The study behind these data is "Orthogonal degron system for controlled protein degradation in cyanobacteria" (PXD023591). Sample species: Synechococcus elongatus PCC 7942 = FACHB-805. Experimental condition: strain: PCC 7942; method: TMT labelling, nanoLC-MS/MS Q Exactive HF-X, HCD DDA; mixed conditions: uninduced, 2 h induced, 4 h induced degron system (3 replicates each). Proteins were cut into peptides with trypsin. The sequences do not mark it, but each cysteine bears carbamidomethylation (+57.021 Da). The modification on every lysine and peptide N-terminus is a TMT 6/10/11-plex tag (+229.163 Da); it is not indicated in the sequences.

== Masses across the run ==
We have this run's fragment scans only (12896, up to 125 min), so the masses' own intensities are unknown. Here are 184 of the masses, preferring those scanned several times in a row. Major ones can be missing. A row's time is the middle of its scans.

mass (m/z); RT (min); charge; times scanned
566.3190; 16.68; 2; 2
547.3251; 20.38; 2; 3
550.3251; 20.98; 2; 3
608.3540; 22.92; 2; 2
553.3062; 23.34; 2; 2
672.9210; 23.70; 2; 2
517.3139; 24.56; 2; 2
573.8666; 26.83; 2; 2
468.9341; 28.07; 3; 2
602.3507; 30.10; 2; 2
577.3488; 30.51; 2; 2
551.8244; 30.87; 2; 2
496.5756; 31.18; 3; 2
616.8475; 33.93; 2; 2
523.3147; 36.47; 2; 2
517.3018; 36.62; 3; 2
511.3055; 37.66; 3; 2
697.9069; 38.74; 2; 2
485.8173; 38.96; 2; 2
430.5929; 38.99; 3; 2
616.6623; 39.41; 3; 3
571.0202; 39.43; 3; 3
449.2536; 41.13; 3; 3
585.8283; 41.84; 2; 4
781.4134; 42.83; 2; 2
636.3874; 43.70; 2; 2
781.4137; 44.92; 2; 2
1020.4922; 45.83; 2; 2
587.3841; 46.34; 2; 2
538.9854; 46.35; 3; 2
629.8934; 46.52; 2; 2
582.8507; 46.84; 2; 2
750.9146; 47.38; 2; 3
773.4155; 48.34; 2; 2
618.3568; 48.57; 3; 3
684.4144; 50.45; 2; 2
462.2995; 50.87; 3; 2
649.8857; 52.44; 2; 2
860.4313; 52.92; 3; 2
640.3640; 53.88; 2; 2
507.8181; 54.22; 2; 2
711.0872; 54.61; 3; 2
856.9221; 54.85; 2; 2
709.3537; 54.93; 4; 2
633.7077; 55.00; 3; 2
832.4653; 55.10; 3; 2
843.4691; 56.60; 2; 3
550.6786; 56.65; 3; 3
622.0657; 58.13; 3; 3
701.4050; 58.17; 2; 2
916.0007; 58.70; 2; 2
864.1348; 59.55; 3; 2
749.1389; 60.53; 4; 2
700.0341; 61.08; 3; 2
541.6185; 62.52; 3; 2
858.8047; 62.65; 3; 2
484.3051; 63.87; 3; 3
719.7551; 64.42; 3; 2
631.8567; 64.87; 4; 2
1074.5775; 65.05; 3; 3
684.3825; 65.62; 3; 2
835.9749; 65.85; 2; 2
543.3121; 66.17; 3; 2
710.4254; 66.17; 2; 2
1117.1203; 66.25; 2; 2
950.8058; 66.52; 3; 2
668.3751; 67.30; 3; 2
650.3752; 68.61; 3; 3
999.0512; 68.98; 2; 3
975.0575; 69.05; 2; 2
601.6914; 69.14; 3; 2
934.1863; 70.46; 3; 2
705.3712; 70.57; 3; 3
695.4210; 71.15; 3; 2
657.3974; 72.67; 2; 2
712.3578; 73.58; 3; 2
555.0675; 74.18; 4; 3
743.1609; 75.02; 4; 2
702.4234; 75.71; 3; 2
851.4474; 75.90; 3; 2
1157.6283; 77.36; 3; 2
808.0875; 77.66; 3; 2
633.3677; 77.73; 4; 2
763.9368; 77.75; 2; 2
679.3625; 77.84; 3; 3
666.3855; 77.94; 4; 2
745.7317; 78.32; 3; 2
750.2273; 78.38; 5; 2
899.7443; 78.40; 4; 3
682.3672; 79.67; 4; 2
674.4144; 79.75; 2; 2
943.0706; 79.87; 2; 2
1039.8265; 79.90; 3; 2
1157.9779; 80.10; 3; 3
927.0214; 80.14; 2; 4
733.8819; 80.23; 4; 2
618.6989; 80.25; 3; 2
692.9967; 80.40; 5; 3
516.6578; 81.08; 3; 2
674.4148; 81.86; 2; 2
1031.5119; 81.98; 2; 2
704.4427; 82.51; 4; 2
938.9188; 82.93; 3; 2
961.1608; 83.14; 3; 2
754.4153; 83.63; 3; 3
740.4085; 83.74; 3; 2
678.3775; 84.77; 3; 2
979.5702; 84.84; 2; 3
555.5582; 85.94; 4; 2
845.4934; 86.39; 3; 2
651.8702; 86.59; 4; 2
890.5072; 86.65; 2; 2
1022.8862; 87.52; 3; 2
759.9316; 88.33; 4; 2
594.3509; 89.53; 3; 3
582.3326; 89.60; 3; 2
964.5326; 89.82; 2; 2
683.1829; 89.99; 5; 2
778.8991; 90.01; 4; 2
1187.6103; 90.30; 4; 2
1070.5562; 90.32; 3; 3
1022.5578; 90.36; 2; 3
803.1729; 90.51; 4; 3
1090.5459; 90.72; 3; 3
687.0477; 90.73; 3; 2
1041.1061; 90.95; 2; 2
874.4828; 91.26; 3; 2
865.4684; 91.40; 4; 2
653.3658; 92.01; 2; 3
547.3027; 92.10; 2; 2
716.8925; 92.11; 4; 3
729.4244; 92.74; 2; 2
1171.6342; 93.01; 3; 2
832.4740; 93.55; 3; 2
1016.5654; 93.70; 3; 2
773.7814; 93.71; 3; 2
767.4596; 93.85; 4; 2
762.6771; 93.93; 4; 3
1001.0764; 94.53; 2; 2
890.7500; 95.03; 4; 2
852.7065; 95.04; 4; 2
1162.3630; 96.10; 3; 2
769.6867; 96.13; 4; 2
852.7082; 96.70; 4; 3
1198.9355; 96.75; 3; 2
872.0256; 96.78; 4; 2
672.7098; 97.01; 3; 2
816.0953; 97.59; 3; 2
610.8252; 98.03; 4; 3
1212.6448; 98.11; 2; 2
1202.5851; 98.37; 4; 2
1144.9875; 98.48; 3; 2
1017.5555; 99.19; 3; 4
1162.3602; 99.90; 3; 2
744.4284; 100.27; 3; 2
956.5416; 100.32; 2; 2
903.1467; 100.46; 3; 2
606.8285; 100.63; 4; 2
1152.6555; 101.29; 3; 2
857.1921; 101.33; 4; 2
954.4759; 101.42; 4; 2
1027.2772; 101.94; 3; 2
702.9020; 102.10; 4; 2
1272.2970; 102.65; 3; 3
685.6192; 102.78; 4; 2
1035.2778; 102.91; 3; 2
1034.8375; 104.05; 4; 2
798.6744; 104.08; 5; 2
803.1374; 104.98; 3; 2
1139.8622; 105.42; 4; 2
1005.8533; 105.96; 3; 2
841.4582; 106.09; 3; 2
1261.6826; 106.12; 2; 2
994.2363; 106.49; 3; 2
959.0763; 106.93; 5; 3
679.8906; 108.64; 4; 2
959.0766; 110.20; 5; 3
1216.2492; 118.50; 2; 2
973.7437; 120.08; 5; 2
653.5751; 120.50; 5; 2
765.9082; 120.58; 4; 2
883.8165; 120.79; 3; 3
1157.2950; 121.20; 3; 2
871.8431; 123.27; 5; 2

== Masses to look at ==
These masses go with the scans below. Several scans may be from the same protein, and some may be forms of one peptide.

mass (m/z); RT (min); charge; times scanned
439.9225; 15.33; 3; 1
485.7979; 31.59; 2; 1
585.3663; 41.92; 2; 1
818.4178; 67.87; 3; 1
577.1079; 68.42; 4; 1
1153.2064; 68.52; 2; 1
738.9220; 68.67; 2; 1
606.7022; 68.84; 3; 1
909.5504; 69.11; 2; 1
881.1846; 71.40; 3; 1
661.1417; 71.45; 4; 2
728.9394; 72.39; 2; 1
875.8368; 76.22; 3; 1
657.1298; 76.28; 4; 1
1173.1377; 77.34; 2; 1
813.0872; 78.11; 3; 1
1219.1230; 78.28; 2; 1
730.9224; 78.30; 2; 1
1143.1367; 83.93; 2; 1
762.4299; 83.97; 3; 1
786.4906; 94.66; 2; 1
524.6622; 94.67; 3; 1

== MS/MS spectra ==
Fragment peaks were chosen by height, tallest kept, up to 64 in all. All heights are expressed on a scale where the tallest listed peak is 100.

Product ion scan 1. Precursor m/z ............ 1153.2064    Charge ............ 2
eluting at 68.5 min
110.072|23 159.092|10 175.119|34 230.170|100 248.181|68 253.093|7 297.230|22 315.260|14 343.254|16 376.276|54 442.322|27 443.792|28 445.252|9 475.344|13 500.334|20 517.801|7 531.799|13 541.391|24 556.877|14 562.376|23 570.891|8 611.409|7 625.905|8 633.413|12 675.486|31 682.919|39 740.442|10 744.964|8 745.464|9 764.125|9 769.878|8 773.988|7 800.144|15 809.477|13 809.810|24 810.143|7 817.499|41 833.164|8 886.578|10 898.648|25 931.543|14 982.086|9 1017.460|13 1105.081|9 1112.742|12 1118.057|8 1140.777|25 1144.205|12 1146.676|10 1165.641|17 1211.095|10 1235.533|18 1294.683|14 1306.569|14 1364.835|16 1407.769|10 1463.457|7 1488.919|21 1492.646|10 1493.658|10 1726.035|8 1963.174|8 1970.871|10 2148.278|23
Best match: IVVKLESFNPSASVK
Conf.: confident
From: Cysteine synthase (Synpcc7942_1466, Q31N73)
Annotation: 376.276 [y1]; 475.344 [y2]; 562.376 [y3]; 633.413 [y4]; 817.499 [y6]; 931.543 [y7]; 1165.641 [y9]; 1294.683 [y10]; 1407.769 [y11]; 1963.174 [y14]; 982.086 [y14 2+]; 343.254 [b1]; 442.322 [b2]; 541.391 [b3]; 898.648 [b4]; 1140.777 [b6]; 1488.919 [b9]; 744.964 [b9 2+]; 1726.035 [b12-H2O]; 315.260 [a1]; 1144.205 [precursor-H2O 2+]; 230.170 [cleaved tag]; 745.464 [b9 2+ isotope]

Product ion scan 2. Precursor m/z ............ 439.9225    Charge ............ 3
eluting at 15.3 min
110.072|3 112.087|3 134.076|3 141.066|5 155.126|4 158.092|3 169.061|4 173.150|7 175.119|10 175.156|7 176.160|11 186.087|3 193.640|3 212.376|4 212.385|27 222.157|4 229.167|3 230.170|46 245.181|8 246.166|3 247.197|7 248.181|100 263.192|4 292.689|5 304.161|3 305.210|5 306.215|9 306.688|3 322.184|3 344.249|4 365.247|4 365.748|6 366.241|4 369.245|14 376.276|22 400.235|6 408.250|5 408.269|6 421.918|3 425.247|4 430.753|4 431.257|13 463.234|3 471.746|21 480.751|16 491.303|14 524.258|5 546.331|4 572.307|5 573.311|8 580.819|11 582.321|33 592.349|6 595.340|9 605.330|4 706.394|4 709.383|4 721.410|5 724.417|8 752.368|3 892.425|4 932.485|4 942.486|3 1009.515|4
Best match: RPENTDK
Conf.: confident
From: Cysteine synthase (Synpcc7942_1466, Q31N73)
Annotation: 376.276 [y1]; 491.303 [y2]; 592.349 [y3]; 706.394 [y4]; 932.485 [y6]; 193.640 [b1 2+]; 306.688 [b3 2+]; 942.486 [b6]; 471.746 [b6 2+]; 595.340 [b3-NH3]; 709.383 [b4-NH3]; 463.234 [b6-NH3 2+]; 112.087 [imm. R-NH3]; 230.170 [cleaved tag]

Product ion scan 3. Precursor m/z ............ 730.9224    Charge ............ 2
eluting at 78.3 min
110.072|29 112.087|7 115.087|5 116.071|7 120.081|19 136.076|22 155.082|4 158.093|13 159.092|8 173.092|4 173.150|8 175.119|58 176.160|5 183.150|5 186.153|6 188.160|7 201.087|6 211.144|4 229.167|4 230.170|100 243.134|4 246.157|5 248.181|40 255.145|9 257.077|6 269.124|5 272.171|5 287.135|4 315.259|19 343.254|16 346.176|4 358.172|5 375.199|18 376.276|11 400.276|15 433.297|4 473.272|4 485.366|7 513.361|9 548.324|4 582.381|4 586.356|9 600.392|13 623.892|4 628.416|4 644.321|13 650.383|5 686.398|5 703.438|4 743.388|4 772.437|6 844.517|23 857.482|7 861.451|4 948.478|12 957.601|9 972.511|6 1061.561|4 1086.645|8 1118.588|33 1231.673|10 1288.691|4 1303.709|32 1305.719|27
Best match: IGISMILEAER
Conf.: confident
From: Cysteine synthase (Synpcc7942_1466, Q31N73)
Annotation: 175.119 [y1]; 375.199 [y3]; 861.451 [y7]; 948.478 [y8]; 1061.561 [y9]; 1118.588 [y10]; 343.254 [b1]; 400.276 [b2]; 513.361 [b3]; 600.392 [b4]; 844.517 [b6]; 957.601 [b7]; 1086.645 [b8]; 158.093 [y1-NH3]; 287.135 [y2-NH3]; 358.172 [y3-NH3]; 582.381 [b4-H2O]; 315.259 [a1]; 485.366 [a3]; 112.087 [imm. R-NH3]; 230.170 [cleaved tag]

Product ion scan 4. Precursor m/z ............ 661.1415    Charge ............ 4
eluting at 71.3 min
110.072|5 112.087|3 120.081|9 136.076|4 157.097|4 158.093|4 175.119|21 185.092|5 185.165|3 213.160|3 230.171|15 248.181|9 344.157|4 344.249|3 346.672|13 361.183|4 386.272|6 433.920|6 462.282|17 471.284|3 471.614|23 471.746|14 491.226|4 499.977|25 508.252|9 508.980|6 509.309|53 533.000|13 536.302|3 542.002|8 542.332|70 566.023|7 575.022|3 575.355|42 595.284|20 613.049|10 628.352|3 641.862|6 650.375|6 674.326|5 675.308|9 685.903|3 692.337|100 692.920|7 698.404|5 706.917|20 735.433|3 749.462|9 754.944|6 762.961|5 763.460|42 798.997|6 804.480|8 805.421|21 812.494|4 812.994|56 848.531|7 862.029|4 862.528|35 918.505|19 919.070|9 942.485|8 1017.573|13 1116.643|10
Best match: RPENTDKLIVVILPSFGER
Conf.: confident
From: Cysteine synthase (Synpcc7942_1466, Q31N73)
Annotation: 175.119 [y1]; 361.183 [y3]; 508.252 [y4]; 595.284 [y5]; 692.337 [y6]; 346.672 [y6 2+]; 805.421 [y7]; 918.505 [y8]; 1017.573 [y9]; 1116.643 [y10]; 386.272 [b1]; 942.485 [b6]; 471.746 [b6 2+]; 650.375 [b7 2+]; 433.920 [b7 3+]; 706.917 [b8 2+]; 471.614 [b8 3+]; 763.460 [b9 2+]; 509.309 [b9 3+]; 812.994 [b10 2+]; 542.332 [b10 3+]; 862.528 [b11 2+]; 575.355 [b11 3+]; 919.070 [b12 2+]; 613.049 [b12 3+]; 158.093 [y1-NH3]; 344.157 [y3-NH3]; 491.226 [y4-NH3]; 674.326 [y6-H2O]; 675.308 [y6-NH3]; 641.862 [b7-NH3 2+]; 698.404 [b8-NH3 2+]; 754.944 [b9-NH3 2+]; 804.480 [b10-NH3 2+]; 157.097 [int. PS-CO]; 185.092 [int. PS]; 185.165 [int. IV-CO]; 213.160 [int. IV]; 112.087 [imm. R-NH3]; 120.081 [imm. F]; 230.171 [cleaved tag]

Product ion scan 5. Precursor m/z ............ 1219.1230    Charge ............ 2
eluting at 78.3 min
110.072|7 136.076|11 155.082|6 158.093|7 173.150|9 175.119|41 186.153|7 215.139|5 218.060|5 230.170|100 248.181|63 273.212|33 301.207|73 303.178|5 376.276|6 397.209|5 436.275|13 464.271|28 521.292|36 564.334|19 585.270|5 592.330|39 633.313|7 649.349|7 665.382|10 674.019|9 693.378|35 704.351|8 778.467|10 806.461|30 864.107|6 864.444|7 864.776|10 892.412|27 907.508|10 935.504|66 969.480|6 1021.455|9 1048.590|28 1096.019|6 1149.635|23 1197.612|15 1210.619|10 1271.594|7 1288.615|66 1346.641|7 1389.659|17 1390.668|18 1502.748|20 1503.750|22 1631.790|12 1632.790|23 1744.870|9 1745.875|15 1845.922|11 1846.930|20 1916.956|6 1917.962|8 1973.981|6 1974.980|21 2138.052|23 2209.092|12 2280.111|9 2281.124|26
Best match: AYGATLELTPGIEGMAGCIQR
Conf.: confident
From: Cysteine synthase (Synpcc7942_1466, Q31N73)
Annotation: 175.119 [y1]; 303.178 [y2]; 633.313 [y5]; 704.351 [y6]; 892.412 [y8]; 1021.455 [y9]; 1288.615 [y12]; 1389.659 [y13]; 1502.748 [y14]; 1631.790 [y15]; 1744.870 [y16]; 1845.922 [y17]; 1916.956 [y18]; 1973.981 [y19]; 301.207 [b1]; 464.271 [b2]; 521.292 [b3]; 592.330 [b4]; 693.378 [b5]; 806.461 [b6]; 935.504 [b7]; 1048.590 [b8]; 1149.635 [b9]; 158.093 [y1-NH3]; 1271.594 [y12-NH3]; 273.212 [a1]; 436.275 [a2]; 564.334 [a4]; 665.382 [a5]; 778.467 [a6]; 907.508 [a7]; 1210.619 [precursor-NH3 2+]; 155.082 [int. PG]; 215.139 [int. TL]; 218.060 [int. GC]; 397.209 [int. PGIE]; 585.270 [int. PGIEGM]; 136.076 [imm. Y]; 230.170 [cleaved tag]; 1390.668 [y13 isotope]; 1503.750 [y14 isotope]; 1632.790 [y15 isotope]; 1745.875 [y16 isotope]; 1846.930 [y17 isotope]; 1917.962 [y18 isotope]

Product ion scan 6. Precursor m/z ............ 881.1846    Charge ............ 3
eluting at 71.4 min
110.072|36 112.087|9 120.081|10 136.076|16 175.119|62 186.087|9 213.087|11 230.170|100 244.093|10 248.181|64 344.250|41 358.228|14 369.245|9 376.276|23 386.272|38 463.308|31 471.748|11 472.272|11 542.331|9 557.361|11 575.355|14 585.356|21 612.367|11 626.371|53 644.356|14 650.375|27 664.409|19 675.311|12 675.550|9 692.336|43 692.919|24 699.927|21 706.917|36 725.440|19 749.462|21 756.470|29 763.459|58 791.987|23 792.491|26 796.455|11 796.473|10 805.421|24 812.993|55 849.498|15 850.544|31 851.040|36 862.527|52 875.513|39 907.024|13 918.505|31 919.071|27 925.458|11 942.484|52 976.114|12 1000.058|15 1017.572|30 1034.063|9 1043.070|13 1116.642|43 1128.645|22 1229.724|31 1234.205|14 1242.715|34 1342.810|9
The same neutral mass as scan 4, in a different charge state and at about the same time. Recurring here: scan 4's b11 2+, b12 2+, y1, y6, y7, y8, y9 and y10.
Best match: RPENTDKLIVVILPSFGER
Conf.: confident
From: Cysteine synthase (Synpcc7942_1466, Q31N73)
Annotation: 175.119 [y1]; 692.336 [y6]; 805.421 [y7]; 918.505 [y8]; 1017.572 [y9]; 1116.642 [y10]; 1229.724 [y11]; 1342.810 [y12]; 850.544 [y13 2+]; 1128.645 [y18 2+]; 386.272 [b1]; 612.367 [b3]; 942.484 [b6]; 471.748 [b6 2+]; 650.375 [b7 2+]; 706.917 [b8 2+]; 763.459 [b9 2+]; 812.993 [b10 2+]; 862.527 [b11 2+]; 919.071 [b12 2+]; 675.311 [y6-NH3]; 925.458 [b6-NH3]; 875.513 [precursor-NH3 3+]; 244.093 [int. EN]; 112.087 [imm. R-NH3]; 120.081 [imm. F]; 230.170 [cleaved tag]; 851.040 [y13 2+ isotope]

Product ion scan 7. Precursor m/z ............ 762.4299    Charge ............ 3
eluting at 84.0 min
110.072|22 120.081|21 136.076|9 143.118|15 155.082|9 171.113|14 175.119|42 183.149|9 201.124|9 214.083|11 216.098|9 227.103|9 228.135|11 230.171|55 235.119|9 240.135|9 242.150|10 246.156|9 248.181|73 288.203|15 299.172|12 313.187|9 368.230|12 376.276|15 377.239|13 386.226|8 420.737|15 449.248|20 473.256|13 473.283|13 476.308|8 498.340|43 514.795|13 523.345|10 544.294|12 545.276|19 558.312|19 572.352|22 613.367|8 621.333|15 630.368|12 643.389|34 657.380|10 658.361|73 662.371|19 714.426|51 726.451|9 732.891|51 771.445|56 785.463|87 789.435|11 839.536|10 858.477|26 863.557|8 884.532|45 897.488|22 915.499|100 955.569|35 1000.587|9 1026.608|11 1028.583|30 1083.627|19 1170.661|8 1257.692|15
Best match: EEGLLSGISSGAAVAAAVQVAR
Conf.: confident
From: Cysteine synthase (Synpcc7942_1466, Q31N73)
Annotation: 175.119 [y1]; 246.156 [y2]; 473.283 [y4]; 572.352 [y5]; 643.389 [y6]; 714.426 [y7]; 785.463 [y8]; 884.532 [y9]; 955.569 [y10]; 1026.608 [y11]; 1083.627 [y12]; 1170.661 [y13]; 1257.692 [y14]; 545.276 [b3]; 658.361 [b4]; 771.445 [b5]; 858.477 [b6]; 915.499 [b7]; 1028.583 [b8]; 897.488 [b7-H2O]; 630.368 [a4]; 1000.587 [a8]; 143.118 [int. GL-CO]; 171.113 [int. GL]; 201.124 [int. LS]; 216.098 [int. SGA]; 228.135 [int. VQ]; 242.150 [int. AAV]; 299.172 [int. AVQ]; 313.187 [int. AAVA]; 230.171 [cleaved tag]

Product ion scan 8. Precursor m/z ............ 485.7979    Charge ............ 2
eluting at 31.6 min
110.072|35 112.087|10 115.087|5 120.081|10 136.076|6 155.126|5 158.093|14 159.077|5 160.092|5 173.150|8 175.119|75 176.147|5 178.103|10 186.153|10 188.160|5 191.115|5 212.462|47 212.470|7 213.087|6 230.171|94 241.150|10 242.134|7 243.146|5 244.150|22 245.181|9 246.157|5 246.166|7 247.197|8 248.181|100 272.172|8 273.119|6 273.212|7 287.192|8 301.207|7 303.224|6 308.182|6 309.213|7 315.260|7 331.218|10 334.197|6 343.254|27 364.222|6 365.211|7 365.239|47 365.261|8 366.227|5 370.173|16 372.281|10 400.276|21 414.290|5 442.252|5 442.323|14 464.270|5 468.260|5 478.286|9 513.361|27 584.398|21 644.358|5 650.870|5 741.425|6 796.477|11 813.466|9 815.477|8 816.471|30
Best match: GLIAPDR
Conf.: confident
From: Cysteine synthase (Synpcc7942_1466, Q31N73)
Annotation: 175.119 [y1]; 287.192 [b1]; 400.276 [b2]; 513.361 [b3]; 584.398 [b4]; 796.477 [b6]; 158.093 [y1-NH3]; 273.119 [y2-NH3]; 370.173 [y3-NH3]; 372.281 [a2]; 112.087 [imm. R-NH3]; 230.171 [cleaved tag]

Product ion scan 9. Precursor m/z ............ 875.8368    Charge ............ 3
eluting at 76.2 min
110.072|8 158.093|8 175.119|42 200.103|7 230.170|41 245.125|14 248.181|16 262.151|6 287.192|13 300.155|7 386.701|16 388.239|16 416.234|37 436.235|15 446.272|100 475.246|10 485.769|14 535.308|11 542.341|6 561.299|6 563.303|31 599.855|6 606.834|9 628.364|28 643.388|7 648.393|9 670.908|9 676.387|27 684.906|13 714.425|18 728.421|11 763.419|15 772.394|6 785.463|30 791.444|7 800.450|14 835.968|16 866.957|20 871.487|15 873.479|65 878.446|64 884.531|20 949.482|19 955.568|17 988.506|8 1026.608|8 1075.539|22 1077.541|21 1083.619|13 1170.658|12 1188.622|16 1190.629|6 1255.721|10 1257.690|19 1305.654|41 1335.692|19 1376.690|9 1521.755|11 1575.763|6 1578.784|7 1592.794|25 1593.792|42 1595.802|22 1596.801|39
Relative to scan 7, this peptide measures about 340.22 Da heavier. Recurring here: that scan's y7, y8, y9, y10, y11, y12, y13 and y14. Shifted by that mass: scan 7's b7 to 1255.721 (b10 here).
Best match: LAREEGLLSGISSGAAVAAAVQVAR
Conf.: confident
From: Cysteine synthase (Synpcc7942_1466, Q31N73)
Annotation: 175.119 [y1]; 643.388 [y6]; 714.425 [y7]; 785.463 [y8]; 884.531 [y9]; 955.568 [y10]; 1026.608 [y11]; 1083.619 [y12]; 1170.658 [y13]; 1257.690 [y14]; 599.855 [b9 2+]; 1255.721 [b10]; 628.364 [b10 2+]; 684.906 [b11 2+]; 728.421 [b12 2+]; 800.450 [b14 2+]; 835.968 [b15 2+]; 871.487 [b16 2+]; 158.093 [y1-NH3]; 676.387 [b11-NH3 2+]; 763.419 [b13-NH3 2+]; 791.444 [b14-H2O 2+]; 200.103 [int. GAA]; 300.155 [int. EGL]; 230.170 [cleaved tag]
Further peaks fit a co-eluting peptide: GEFLSDAQLDALSR, 2+, precursor 875.96. Ions: 262.151 [y2]; 416.234 [b2]; 446.272 [y4]; 561.299 [y5]; 563.303 [b3]; 873.479 [y8]; 878.446 [b6]; 949.482 [b7]; 988.506 [y9]; 1075.539 [y10]; 1077.541 [b8]; 1188.622 [y11]; 1190.629 [b9]; 1305.654 [b10]; 1335.692 [y12]; 1376.690 [b11]

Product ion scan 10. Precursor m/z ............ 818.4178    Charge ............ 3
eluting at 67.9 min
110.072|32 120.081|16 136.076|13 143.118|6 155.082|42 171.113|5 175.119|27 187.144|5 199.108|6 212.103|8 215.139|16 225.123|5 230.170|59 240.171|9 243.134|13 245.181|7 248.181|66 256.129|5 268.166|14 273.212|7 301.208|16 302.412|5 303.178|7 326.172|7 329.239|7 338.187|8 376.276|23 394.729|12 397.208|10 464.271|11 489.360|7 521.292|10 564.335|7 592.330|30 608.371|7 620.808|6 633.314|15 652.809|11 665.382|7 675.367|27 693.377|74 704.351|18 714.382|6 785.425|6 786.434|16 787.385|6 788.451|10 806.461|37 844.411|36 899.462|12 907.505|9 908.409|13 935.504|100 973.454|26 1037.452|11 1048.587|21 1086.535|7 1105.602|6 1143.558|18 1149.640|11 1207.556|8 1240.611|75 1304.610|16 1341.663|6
Relative to scan 5, the neutral mass is about 16.00 Da heavier. Shared peaks include scan 5's b6, b7, b8, b9, y1, y2, y5 and y6. Moved by the same mass: that scan's y8 to 908.409, y9 to 1037.452, y12 to 1304.610.
Best match: AYGATLELTPGIEGM(ox)AGCIQR
Conf.: confident
From: Cysteine synthase (Synpcc7942_1466, Q31N73)
Annotation: 175.119 [y1]; 303.178 [y2]; 633.314 [y5]; 704.351 [y6]; 908.409 [y8]; 1037.452 [y9]; 1207.556 [y11]; 1304.610 [y12]; 652.809 [y12 2+]; 301.208 [b1]; 464.271 [b2]; 521.292 [b3]; 592.330 [b4]; 693.377 [b5]; 806.461 [b6]; 935.504 [b7]; 1048.587 [b8]; 1149.640 [b9]; 787.385 [y7-CH4SO]; 844.411 [y8-CH4SO]; 973.454 [y9-CH4SO]; 1086.535 [y10-CH4SO]; 1143.558 [y11-CH4SO]; 1240.611 [y12-CH4SO]; 620.808 [y12-CH4SO 2+]; 1341.663 [y13-CH4SO]; 675.367 [b5-H2O]; 788.451 [b6-H2O]; 273.212 [a1]; 564.335 [a4]; 665.382 [a5]; 907.505 [a7]; 143.118 [int. GI-CO]; 155.082 [int. PG]; 171.113 [int. GI]; 187.144 [int. TL-CO]; 199.108 [int. TP]; 215.139 [int. TL]; 225.123 [int. LE-H2O]; 243.134 [int. LE]; 256.129 [int. TPG]; 268.166 [int. PGI]; 397.208 [int. PGIE]; 136.076 [imm. Y]; 230.170 [cleaved tag]

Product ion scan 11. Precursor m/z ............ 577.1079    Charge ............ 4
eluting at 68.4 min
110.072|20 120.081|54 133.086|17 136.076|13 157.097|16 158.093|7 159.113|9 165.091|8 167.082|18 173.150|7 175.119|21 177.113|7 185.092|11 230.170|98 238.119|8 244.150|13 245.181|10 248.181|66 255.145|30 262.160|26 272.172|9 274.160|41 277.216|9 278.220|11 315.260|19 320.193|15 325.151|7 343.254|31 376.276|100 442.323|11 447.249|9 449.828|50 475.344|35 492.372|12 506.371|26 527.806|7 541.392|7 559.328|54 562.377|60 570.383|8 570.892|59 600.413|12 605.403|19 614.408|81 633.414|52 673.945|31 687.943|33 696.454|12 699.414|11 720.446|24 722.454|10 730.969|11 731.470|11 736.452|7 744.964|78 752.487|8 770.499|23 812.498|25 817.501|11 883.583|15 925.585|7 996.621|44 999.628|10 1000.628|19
Same neutral mass as scan 1, at another charge and at about the same time. Recurring here: scan 1's b2, b3, b9 2+, y1, y2, y3, y4 and y6.
Best match: IVVKLESFNPSASVK
Conf.: confident
From: Cysteine synthase (Synpcc7942_1466, Q31N73)
Annotation: 376.276 [y1]; 475.344 [y2]; 562.377 [y3]; 633.414 [y4]; 720.446 [y5]; 817.501 [y6]; 343.254 [b1]; 442.323 [b2]; 541.392 [b3]; 449.828 [b4 2+]; 506.371 [b5 2+]; 570.892 [b6 2+]; 614.408 [b7 2+]; 687.943 [b8 2+]; 744.964 [b9 2+]; 605.403 [b7-H2O 2+]; 736.452 [b9-NH3 2+]; 315.260 [a1]; 157.097 [int. PS-CO]; 167.082 [int. PS-H2O]; 185.092 [int. PS]; 120.081 [imm. F]; 230.170 [cleaved tag]

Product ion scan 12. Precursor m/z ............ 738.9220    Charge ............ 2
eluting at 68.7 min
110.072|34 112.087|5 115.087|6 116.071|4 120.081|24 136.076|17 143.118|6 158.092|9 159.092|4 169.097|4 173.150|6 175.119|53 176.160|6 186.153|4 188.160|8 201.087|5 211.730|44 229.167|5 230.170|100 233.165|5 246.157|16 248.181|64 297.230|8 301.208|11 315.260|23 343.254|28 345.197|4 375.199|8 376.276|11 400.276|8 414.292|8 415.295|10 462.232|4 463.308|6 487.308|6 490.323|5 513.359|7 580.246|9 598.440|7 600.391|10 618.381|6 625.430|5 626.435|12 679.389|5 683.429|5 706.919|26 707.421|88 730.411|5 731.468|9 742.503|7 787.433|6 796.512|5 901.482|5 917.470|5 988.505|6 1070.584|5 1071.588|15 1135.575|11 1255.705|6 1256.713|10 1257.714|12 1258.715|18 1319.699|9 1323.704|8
Compared with scan 3, the neutral mass is about 16.00 Da heavier. Shared peaks include that scan's b1, b2, b3, b4, y1 and y3.
Best match: IGISM(ox)ILEAER
Conf.: confident
From: Cysteine synthase (Synpcc7942_1466, Q31N73)
Annotation: 175.119 [y1]; 375.199 [y3]; 730.411 [y6]; 343.254 [b1]; 400.276 [b2]; 513.359 [b3]; 600.391 [b4]; 158.092 [y1-NH3]; 1070.584 [y10-CH4SO]; 683.429 [b5-CH4SO]; 796.512 [b6-CH4SO]; 315.260 [a1]; 706.919 [precursor-CH4SO 2+]; 112.087 [imm. R-NH3]; 230.170 [cleaved tag]

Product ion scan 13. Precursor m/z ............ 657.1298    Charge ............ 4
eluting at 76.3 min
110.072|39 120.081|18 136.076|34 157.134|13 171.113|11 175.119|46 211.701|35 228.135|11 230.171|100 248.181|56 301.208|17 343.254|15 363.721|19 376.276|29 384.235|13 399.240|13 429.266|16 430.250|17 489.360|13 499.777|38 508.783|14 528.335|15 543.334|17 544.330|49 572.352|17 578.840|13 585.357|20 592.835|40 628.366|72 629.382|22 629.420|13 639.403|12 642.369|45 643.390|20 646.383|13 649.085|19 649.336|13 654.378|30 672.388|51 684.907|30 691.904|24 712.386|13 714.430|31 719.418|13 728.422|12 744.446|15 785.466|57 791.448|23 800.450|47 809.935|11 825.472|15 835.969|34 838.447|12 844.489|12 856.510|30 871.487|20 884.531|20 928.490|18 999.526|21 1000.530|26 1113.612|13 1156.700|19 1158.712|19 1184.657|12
Same neutral mass as scan 9, at another charge and at about the same time. The peaks in common include that scan's b14 2+, b15 2+, b16 2+, y1, y6, y7, y8 and y9.
Best match: LAREEGLLSGISSGAAVAAAVQVAR
Conf.: confident
From: Cysteine synthase (Synpcc7942_1466, Q31N73)
Annotation: 175.119 [y1]; 572.352 [y5]; 643.390 [y6]; 714.430 [y7]; 785.466 [y8]; 884.531 [y9]; 343.254 [b1]; 628.366 [b10 2+]; 684.907 [b11 2+]; 728.422 [b12 2+]; 800.450 [b14 2+]; 835.969 [b15 2+]; 871.487 [b16 2+]; 719.418 [b12-H2O 2+]; 791.448 [b14-H2O 2+]; 230.171 [cleaved tag]

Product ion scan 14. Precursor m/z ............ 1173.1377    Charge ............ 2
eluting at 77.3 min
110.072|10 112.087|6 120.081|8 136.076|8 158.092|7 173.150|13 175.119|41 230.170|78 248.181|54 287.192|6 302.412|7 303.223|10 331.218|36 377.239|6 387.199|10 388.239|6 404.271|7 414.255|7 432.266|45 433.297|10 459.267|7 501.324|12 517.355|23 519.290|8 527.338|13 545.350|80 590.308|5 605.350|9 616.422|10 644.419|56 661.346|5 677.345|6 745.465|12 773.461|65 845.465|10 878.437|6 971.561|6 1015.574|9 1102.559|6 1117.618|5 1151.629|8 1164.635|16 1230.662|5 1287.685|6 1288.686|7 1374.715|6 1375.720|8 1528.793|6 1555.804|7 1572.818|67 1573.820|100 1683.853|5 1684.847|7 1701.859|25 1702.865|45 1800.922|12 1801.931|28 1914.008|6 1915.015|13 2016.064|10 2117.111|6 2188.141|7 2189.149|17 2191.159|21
Best match: TTLVEPTSGNTGIALAMAAAAR
Conf.: confident
From: Cysteine synthase (Synpcc7942_1466, Q31N73)
Annotation: 175.119 [y1]; 459.267 [y5]; 590.308 [y6]; 661.346 [y7]; 845.465 [y9]; 1015.574 [y11]; 1230.662 [y13]; 1287.685 [y14]; 1374.715 [y15]; 1572.818 [y17]; 1701.859 [y18]; 1800.922 [y19]; 1914.008 [y20]; 331.218 [b1]; 432.266 [b2]; 545.350 [b3]; 644.419 [b4]; 773.461 [b5]; 971.561 [b7]; 158.092 [y1-NH3]; 1555.804 [y17-NH3]; 1683.853 [y18-H2O]; 1684.847 [y18-NH3]; 414.255 [b2-H2O]; 527.338 [b3-H2O]; 303.223 [a1]; 404.271 [a2]; 517.355 [a3]; 616.422 [a4]; 745.465 [a5]; 1164.635 [precursor-NH3 2+]; 112.087 [imm. R-NH3]; 230.170 [cleaved tag]; 1288.686 [y14 isotope]; 1375.720 [y15 isotope]; 1573.820 [y17 isotope]; 1702.865 [y18 isotope]; 1915.015 [y20 isotope]

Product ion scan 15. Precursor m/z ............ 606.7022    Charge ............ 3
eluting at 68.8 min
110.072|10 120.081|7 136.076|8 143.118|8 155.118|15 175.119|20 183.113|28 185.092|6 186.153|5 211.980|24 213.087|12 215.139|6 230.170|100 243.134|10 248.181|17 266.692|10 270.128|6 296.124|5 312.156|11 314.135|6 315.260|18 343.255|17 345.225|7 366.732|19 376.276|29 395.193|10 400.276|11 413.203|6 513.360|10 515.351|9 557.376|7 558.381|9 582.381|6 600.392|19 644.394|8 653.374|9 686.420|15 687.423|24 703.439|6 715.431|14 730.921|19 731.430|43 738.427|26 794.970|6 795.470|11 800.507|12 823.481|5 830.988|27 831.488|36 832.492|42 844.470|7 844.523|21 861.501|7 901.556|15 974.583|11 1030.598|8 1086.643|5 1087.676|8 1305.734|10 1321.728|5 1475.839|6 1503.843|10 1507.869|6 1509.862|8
Against scan 3, the neutral mass is about 357.25 Da heavier. The peaks in common include scan 3's b1, b2, b3, b4, b6 and b8. Moved by the same mass: scan 3's y8 to 1305.734 (y9 here), y10 to 1475.839 (y11 here).
Best match: IGISMILEAERK
Conf.: confident
From: Cysteine synthase (Synpcc7942_1466, Q31N73)
Annotation: 376.276 [y1]; 266.692 [y2 2+]; 366.732 [y4 2+]; 861.501 [y5]; 974.583 [y6]; 1087.676 [y7]; 1305.734 [y9]; 653.374 [y9 2+]; 1475.839 [y11]; 738.427 [y11 2+]; 343.255 [b1]; 400.276 [b2]; 513.360 [b3]; 600.392 [b4]; 731.430 [b5]; 844.523 [b6]; 1086.643 [b8]; 515.351 [y2-NH3]; 644.394 [y3-NH3]; 715.431 [y4-NH3]; 844.470 [y5-NH3]; 582.381 [b4-H2O]; 315.260 [a1]; 703.439 [a5]; 230.170 [cleaved tag]

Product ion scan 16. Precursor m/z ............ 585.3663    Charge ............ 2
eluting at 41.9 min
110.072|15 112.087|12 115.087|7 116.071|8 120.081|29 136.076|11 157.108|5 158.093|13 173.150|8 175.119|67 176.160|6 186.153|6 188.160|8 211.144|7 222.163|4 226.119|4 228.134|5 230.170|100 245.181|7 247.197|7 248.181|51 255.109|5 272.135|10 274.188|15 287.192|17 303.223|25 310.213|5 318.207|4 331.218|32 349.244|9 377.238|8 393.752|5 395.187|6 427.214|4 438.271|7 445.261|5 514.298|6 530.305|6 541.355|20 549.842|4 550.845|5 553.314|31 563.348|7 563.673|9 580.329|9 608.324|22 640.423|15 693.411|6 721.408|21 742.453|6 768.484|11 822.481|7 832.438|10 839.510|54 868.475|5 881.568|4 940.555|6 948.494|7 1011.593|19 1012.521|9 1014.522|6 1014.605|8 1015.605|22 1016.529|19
Best match: TPLVQLNR
Conf.: confident
From: Cysteine synthase (Synpcc7942_1466, Q31N73)
Annotation: 175.119 [y1]; 530.305 [y4]; 742.453 [y6]; 839.510 [y7]; 331.218 [b1]; 541.355 [b3]; 640.423 [b4]; 768.484 [b5]; 881.568 [b6]; 157.108 [y1-H2O]; 158.093 [y1-NH3]; 272.135 [y2-NH3]; 822.481 [y7-NH3]; 303.223 [a1]; 310.213 [int. PLV]; 438.271 [int. PLVQ]; 112.087 [imm. R-NH3]; 230.170 [cleaved tag]
Further peaks fit a co-eluting peptide: GTGYLFQR, 2+, precursor 585.83. Ions: 445.261 [b3]; 608.324 [b4]; 721.408 [b5]; 868.475 [b6]

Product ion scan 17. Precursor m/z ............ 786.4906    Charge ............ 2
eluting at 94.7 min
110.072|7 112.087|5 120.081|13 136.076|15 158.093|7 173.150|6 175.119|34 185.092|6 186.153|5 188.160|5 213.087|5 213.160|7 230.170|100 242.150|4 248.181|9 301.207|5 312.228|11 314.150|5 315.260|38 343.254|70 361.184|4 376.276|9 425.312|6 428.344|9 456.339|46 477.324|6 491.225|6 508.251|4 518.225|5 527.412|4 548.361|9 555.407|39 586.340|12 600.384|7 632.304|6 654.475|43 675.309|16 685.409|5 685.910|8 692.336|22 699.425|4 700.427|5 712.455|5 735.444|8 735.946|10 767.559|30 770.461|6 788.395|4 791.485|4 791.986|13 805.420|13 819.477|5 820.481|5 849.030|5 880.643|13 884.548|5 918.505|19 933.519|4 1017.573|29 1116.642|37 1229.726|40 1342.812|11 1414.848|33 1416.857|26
Against scan 6, the neutral mass is about 1069.57 Da lighter. Shared peaks include scan 6's y1, y6, y7, y8, y9, y10 and y11.
Best match: LIVVILPSFGER
Conf.: confident
From: Cysteine synthase (Synpcc7942_1466, Q31N73)
Annotation: 175.119 [y1]; 361.184 [y3]; 508.251 [y4]; 692.336 [y6]; 805.420 [y7]; 918.505 [y8]; 1017.573 [y9]; 1116.642 [y10]; 1229.726 [y11]; 343.254 [b1]; 456.339 [b2]; 555.407 [b3]; 654.475 [b4]; 767.559 [b5]; 880.643 [b6]; 158.093 [y1-NH3]; 491.225 [y4-NH3]; 675.309 [y6-NH3]; 788.395 [y7-NH3]; 315.260 [a1]; 428.344 [a2]; 527.412 [a3]; 185.092 [int. PS]; 213.160 [int. IV]; 312.228 [int. IVV]; 425.312 [int. IVVI]; 518.225 [int. PSFGE]; 112.087 [imm. R-NH3]; 120.081 [imm. F]; 230.170 [cleaved tag]

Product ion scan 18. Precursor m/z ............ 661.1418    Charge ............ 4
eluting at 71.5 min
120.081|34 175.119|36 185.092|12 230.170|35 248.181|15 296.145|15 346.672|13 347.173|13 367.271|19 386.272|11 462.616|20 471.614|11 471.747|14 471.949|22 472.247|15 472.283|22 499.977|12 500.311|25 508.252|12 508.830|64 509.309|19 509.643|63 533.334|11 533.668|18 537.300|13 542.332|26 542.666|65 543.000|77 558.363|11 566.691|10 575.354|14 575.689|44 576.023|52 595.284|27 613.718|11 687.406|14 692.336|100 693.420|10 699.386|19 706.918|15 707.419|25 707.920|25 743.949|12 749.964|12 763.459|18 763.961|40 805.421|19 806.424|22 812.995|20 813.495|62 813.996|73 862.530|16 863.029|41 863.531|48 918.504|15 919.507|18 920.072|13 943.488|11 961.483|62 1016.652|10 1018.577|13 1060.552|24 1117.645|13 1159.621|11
Same precursor as scan 4 and at about the same time. The peaks in common include scan 4's b11 3+, y1, y4, y5, y6, y6 2+, y7 and y8.
Best match: RPENTDKLIVVILPSFGER
Conf.: confident
From: Cysteine synthase (Synpcc7942_1466, Q31N73)
Annotation: 175.119 [y1]; 508.252 [y4]; 595.284 [y5]; 692.336 [y6]; 346.672 [y6 2+]; 805.421 [y7]; 918.504 [y8]; 386.272 [b1]; 471.747 [b6 2+]; 706.918 [b8 2+]; 471.614 [b8 3+]; 763.459 [b9 2+]; 509.309 [b9 3+]; 812.995 [b10 2+]; 542.332 [b10 3+]; 862.530 [b11 2+]; 575.354 [b11 3+]; 120.081 [imm. F]; 230.170 [cleaved tag]; 472.247 [b6 2+ isotope]; 707.419 [b8 2+ isotope]; 707.920 [b8 2+ 2nd isotope]

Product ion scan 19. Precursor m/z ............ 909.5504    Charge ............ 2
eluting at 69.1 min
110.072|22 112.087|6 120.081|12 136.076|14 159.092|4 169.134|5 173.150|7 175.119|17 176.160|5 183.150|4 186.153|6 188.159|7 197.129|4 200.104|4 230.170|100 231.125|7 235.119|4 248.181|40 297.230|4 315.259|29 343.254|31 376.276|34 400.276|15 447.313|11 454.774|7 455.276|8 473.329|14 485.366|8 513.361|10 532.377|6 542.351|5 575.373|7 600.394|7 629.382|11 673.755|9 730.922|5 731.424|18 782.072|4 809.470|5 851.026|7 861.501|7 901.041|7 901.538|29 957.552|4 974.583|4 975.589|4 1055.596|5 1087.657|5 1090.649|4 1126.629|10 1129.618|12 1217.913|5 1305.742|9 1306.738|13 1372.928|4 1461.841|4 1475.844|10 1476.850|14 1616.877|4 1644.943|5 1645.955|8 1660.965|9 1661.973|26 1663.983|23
The same neutral mass as scan 15, in a different charge state and at about the same time. Shared peaks include scan 15's b3, b4, y1, y5, y6, y7, y9 and y11.
Best match: IGISMILEAERK
Conf.: confident
From: Cysteine synthase (Synpcc7942_1466, Q31N73)
Annotation: 376.276 [y1]; 532.377 [y2]; 861.501 [y5]; 974.583 [y6]; 1087.657 [y7]; 1305.742 [y9]; 1475.844 [y11]; 343.254 [b1]; 400.276 [b2]; 513.361 [b3]; 600.394 [b4]; 957.552 [y6-NH3]; 315.259 [a1]; 485.366 [a3]; 901.041 [precursor-NH3 2+]; 112.087 [imm. R-NH3]; 230.170 [cleaved tag]; 975.589 [y6 isotope]; 1306.738 [y9 isotope]; 1476.850 [y11 isotope]

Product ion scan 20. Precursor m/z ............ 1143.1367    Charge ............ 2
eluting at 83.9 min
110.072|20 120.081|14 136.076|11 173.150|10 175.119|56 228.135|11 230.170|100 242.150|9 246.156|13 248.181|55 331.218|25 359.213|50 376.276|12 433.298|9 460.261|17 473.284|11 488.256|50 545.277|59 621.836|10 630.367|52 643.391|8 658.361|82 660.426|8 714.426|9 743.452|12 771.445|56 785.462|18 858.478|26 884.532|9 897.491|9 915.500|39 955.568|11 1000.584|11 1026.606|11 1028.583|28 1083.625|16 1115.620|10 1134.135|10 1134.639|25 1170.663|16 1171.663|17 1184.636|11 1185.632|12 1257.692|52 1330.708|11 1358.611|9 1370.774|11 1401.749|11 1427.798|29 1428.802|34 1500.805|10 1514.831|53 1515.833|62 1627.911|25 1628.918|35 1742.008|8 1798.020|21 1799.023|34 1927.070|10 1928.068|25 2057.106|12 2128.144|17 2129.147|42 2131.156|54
Same neutral mass as scan 7, at another charge and at about the same time. Recurring here: scan 7's y7, y8, y9, y10, y11, y12, y13 and y14.
Best match: EEGLLSGISSGAAVAAAVQVAR
Conf.: confident
From: Cysteine synthase (Synpcc7942_1466, Q31N73)
Annotation: 175.119 [y1]; 246.156 [y2]; 473.284 [y4]; 643.391 [y6]; 714.426 [y7]; 785.462 [y8]; 884.532 [y9]; 955.568 [y10]; 1026.606 [y11]; 1083.625 [y12]; 1170.663 [y13]; 1257.692 [y14]; 1370.774 [y15]; 1427.798 [y16]; 1514.831 [y17]; 1627.911 [y18]; 1798.020 [y20]; 1927.070 [y21]; 359.213 [b1]; 488.256 [b2]; 545.277 [b3]; 658.361 [b4]; 771.445 [b5]; 858.478 [b6]; 915.500 [b7]; 1028.583 [b8]; 1115.620 [b9]; 1330.708 [b12]; 1401.749 [b13]; 1500.805 [b14]; 897.491 [b7-H2O]; 1184.636 [b10-H2O]; 331.218 [a1]; 460.261 [a2]; 630.367 [a4]; 743.452 [a5]; 1000.584 [a8]; 1134.135 [precursor-H2O 2+]; 228.135 [int. VQ]; 242.150 [int. AAV]; 230.170 [cleaved tag]; 1134.639 [precursor-H2O 2+ isotope]; 1171.663 [y13 isotope]; 1185.632 [b10-H2O isotope]; 1428.802 [y16 isotope]; 1515.833 [y17 isotope]; 1628.918 [y18 isotope]; 1799.023 [y20 isotope]

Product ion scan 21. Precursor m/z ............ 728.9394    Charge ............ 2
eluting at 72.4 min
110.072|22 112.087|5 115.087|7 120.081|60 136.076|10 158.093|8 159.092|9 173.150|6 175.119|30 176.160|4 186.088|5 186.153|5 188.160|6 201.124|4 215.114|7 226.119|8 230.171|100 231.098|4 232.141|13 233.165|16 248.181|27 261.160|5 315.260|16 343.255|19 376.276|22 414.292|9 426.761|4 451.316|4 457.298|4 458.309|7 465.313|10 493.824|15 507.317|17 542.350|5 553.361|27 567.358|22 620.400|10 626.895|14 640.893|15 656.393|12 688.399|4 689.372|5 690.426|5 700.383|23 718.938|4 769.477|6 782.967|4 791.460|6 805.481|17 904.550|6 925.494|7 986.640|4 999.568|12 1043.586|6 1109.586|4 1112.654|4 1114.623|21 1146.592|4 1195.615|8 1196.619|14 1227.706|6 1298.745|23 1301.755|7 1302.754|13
Best match: IAQNITELIGR
Conf.: confident
From: Cysteine synthase (Synpcc7942_1466, Q31N73)
Annotation: 175.119 [y1]; 232.141 [y2]; 458.309 [y4]; 688.399 [y6]; 1043.586 [y9]; 1114.623 [y10]; 343.255 [b1]; 414.292 [b2]; 542.350 [b3]; 656.393 [b4]; 769.477 [b5]; 999.568 [b7]; 1112.654 [b8]; 158.093 [y1-NH3]; 215.114 [y2-NH3]; 315.260 [a1]; 112.087 [imm. R-NH3]; 230.171 [cleaved tag]
Further peaks fit a co-eluting peptide: TKLQGFFVGQLMK, 3+, precursor 728.78. Ions: 376.276 [y1]; 507.317 [y2]; 620.400 [y3]; 805.481 [y5]; 904.550 [y6]; 986.640 [b5]

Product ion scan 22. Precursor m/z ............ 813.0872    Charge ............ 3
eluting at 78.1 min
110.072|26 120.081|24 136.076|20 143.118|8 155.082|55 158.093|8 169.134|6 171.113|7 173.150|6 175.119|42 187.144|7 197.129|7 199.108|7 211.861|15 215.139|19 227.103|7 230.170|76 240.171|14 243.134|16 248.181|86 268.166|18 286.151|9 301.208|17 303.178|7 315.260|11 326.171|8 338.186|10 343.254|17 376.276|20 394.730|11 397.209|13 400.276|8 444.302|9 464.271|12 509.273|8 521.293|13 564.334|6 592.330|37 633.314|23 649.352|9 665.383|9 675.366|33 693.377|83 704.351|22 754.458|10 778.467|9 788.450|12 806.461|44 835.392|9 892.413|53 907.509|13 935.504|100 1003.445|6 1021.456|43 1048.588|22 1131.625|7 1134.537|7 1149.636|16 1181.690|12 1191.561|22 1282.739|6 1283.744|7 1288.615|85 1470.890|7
The same neutral mass as scan 5, at another charge and at about the same time. The peaks in common include that scan's b9, y1, y2, y5, y6, y8, y9 and y12.
Best match: AYGATLELTPGIEGMAGCIQR
Conf.: confident
From: Cysteine synthase (Synpcc7942_1466, Q31N73)
Annotation: 175.119 [y1]; 303.178 [y2]; 633.314 [y5]; 704.351 [y6]; 835.392 [y7]; 892.413 [y8]; 1021.456 [y9]; 1134.537 [y10]; 1191.561 [y11]; 1288.615 [y12]; 301.208 [b1]; 464.271 [b2]; 521.293 [b3]; 592.330 [b4]; 693.377 [b5]; 806.461 [b6]; 935.504 [b7]; 1048.588 [b8]; 1149.636 [b9]; 158.093 [y1-NH3]; 286.151 [y2-NH3]; 1003.445 [y9-H2O]; 675.366 [b5-H2O]; 788.450 [b6-H2O]; 1131.625 [b9-H2O]; 564.334 [a4]; 665.383 [a5]; 778.467 [a6]; 907.509 [a7]; 143.118 [int. GI-CO]; 155.082 [int. PG]; 171.113 [int. GI]; 187.144 [int. TL-CO]; 197.129 [int. TL-H2O]; 199.108 [int. TP]; 215.139 [int. TL]; 243.134 [int. LE]; 268.166 [int. PGI]; 397.209 [int. PGIE]; 136.076 [imm. Y]; 230.170 [cleaved tag]

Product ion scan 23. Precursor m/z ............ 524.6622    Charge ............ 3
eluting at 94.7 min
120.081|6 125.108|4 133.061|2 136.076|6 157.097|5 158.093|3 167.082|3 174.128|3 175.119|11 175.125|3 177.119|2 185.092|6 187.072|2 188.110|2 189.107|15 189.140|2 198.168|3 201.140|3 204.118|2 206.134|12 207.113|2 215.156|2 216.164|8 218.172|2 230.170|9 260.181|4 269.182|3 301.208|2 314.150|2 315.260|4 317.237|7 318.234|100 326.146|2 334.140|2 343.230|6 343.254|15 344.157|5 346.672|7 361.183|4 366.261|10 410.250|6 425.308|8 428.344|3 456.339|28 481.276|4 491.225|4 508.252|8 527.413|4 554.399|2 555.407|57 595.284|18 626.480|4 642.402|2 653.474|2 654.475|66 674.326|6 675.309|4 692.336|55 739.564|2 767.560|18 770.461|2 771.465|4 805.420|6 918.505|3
The same neutral mass as scan 17, at another charge and at about the same time. Shared peaks include that scan's b4, b5, y1, y3, y4, y6, y7 and y8.
Best match: LIVVILPSFGER
Conf.: confident
From: Cysteine synthase (Synpcc7942_1466, Q31N73)
Annotation: 175.119 [y1]; 361.183 [y3]; 508.252 [y4]; 595.284 [y5]; 692.336 [y6]; 346.672 [y6 2+]; 805.420 [y7]; 918.505 [y8]; 343.254 [b1]; 456.339 [b2]; 555.407 [b3]; 654.475 [b4]; 767.560 [b5]; 158.093 [y1-NH3]; 344.157 [y3-NH3]; 491.225 [y4-NH3]; 674.326 [y6-H2O]; 675.309 [y6-NH3]; 315.260 [a1]; 428.344 [a2]; 527.413 [a3]; 626.480 [a4]; 739.564 [a5]; 157.097 [int. PS-CO]; 167.082 [int. PS-H2O]; 185.092 [int. PS]; 187.072 [int. GE]; 334.140 [int. FGE]; 120.081 [imm. F]; 230.170 [cleaved tag]

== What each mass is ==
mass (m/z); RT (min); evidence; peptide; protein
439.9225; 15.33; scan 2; RPENTDK; Cysteine synthase (Q31N73)
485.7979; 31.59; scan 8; GLIAPDR; Cysteine synthase (Q31N73)
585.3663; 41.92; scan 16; TPLVQLNR; Cysteine synthase (Q31N73)
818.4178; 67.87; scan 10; AYGATLELTPGIEGM(ox)AGCIQR; Cysteine synthase (Q31N73)
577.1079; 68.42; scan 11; IVVKLESFNPSASVK; Cysteine synthase (Q31N73)
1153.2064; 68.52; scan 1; IVVKLESFNPSASVK; Cysteine synthase (Q31N73)
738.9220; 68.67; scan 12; IGISM(ox)ILEAER; Cysteine synthase (Q31N73)
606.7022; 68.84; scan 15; IGISMILEAERK; Cysteine synthase (Q31N73)
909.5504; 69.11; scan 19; IGISMILEAERK; Cysteine synthase (Q31N73)
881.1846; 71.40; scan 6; RPENTDKLIVVILPSFGER; Cysteine synthase (Q31N73)
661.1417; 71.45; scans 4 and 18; RPENTDKLIVVILPSFGER; Cysteine synthase (Q31N73)
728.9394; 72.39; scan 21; IAQNITELIGR; Cysteine synthase (Q31N73)
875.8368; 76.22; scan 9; LAREEGLLSGISSGAAVAAAVQVAR; Cysteine synthase (Q31N73)
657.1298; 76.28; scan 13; LAREEGLLSGISSGAAVAAAVQVAR; Cysteine synthase (Q31N73)
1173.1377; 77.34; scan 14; TTLVEPTSGNTGIALAMAAAAR; Cysteine synthase (Q31N73)
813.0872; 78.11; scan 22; AYGATLELTPGIEGMAGCIQR; Cysteine synthase (Q31N73)
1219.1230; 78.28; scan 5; AYGATLELTPGIEGMAGCIQR; Cysteine synthase (Q31N73)
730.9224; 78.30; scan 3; IGISMILEAER; Cysteine synthase (Q31N73)
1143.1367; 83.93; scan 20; EEGLLSGISSGAAVAAAVQVAR; Cysteine synthase (Q31N73)
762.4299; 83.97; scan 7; EEGLLSGISSGAAVAAAVQVAR; Cysteine synthase (Q31N73)
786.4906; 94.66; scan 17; LIVVILPSFGER; Cysteine synthase (Q31N73)
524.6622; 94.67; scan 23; LIVVILPSFGER; Cysteine synthase (Q31N73)

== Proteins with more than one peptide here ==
- Scans 1, 2, 3, 4, 5, 6, 7, 8, 9, 10, 11, 12, 13, 14, 15, 16, 17, 18, 19, 20, 21, 22 and 23: 13 peptides of Cysteine synthase (Synpcc7942_1466, Q31N73). These scans cover residues 17-35, 46-60, 63-103, 125-145 and 272-315 of its 334 residues.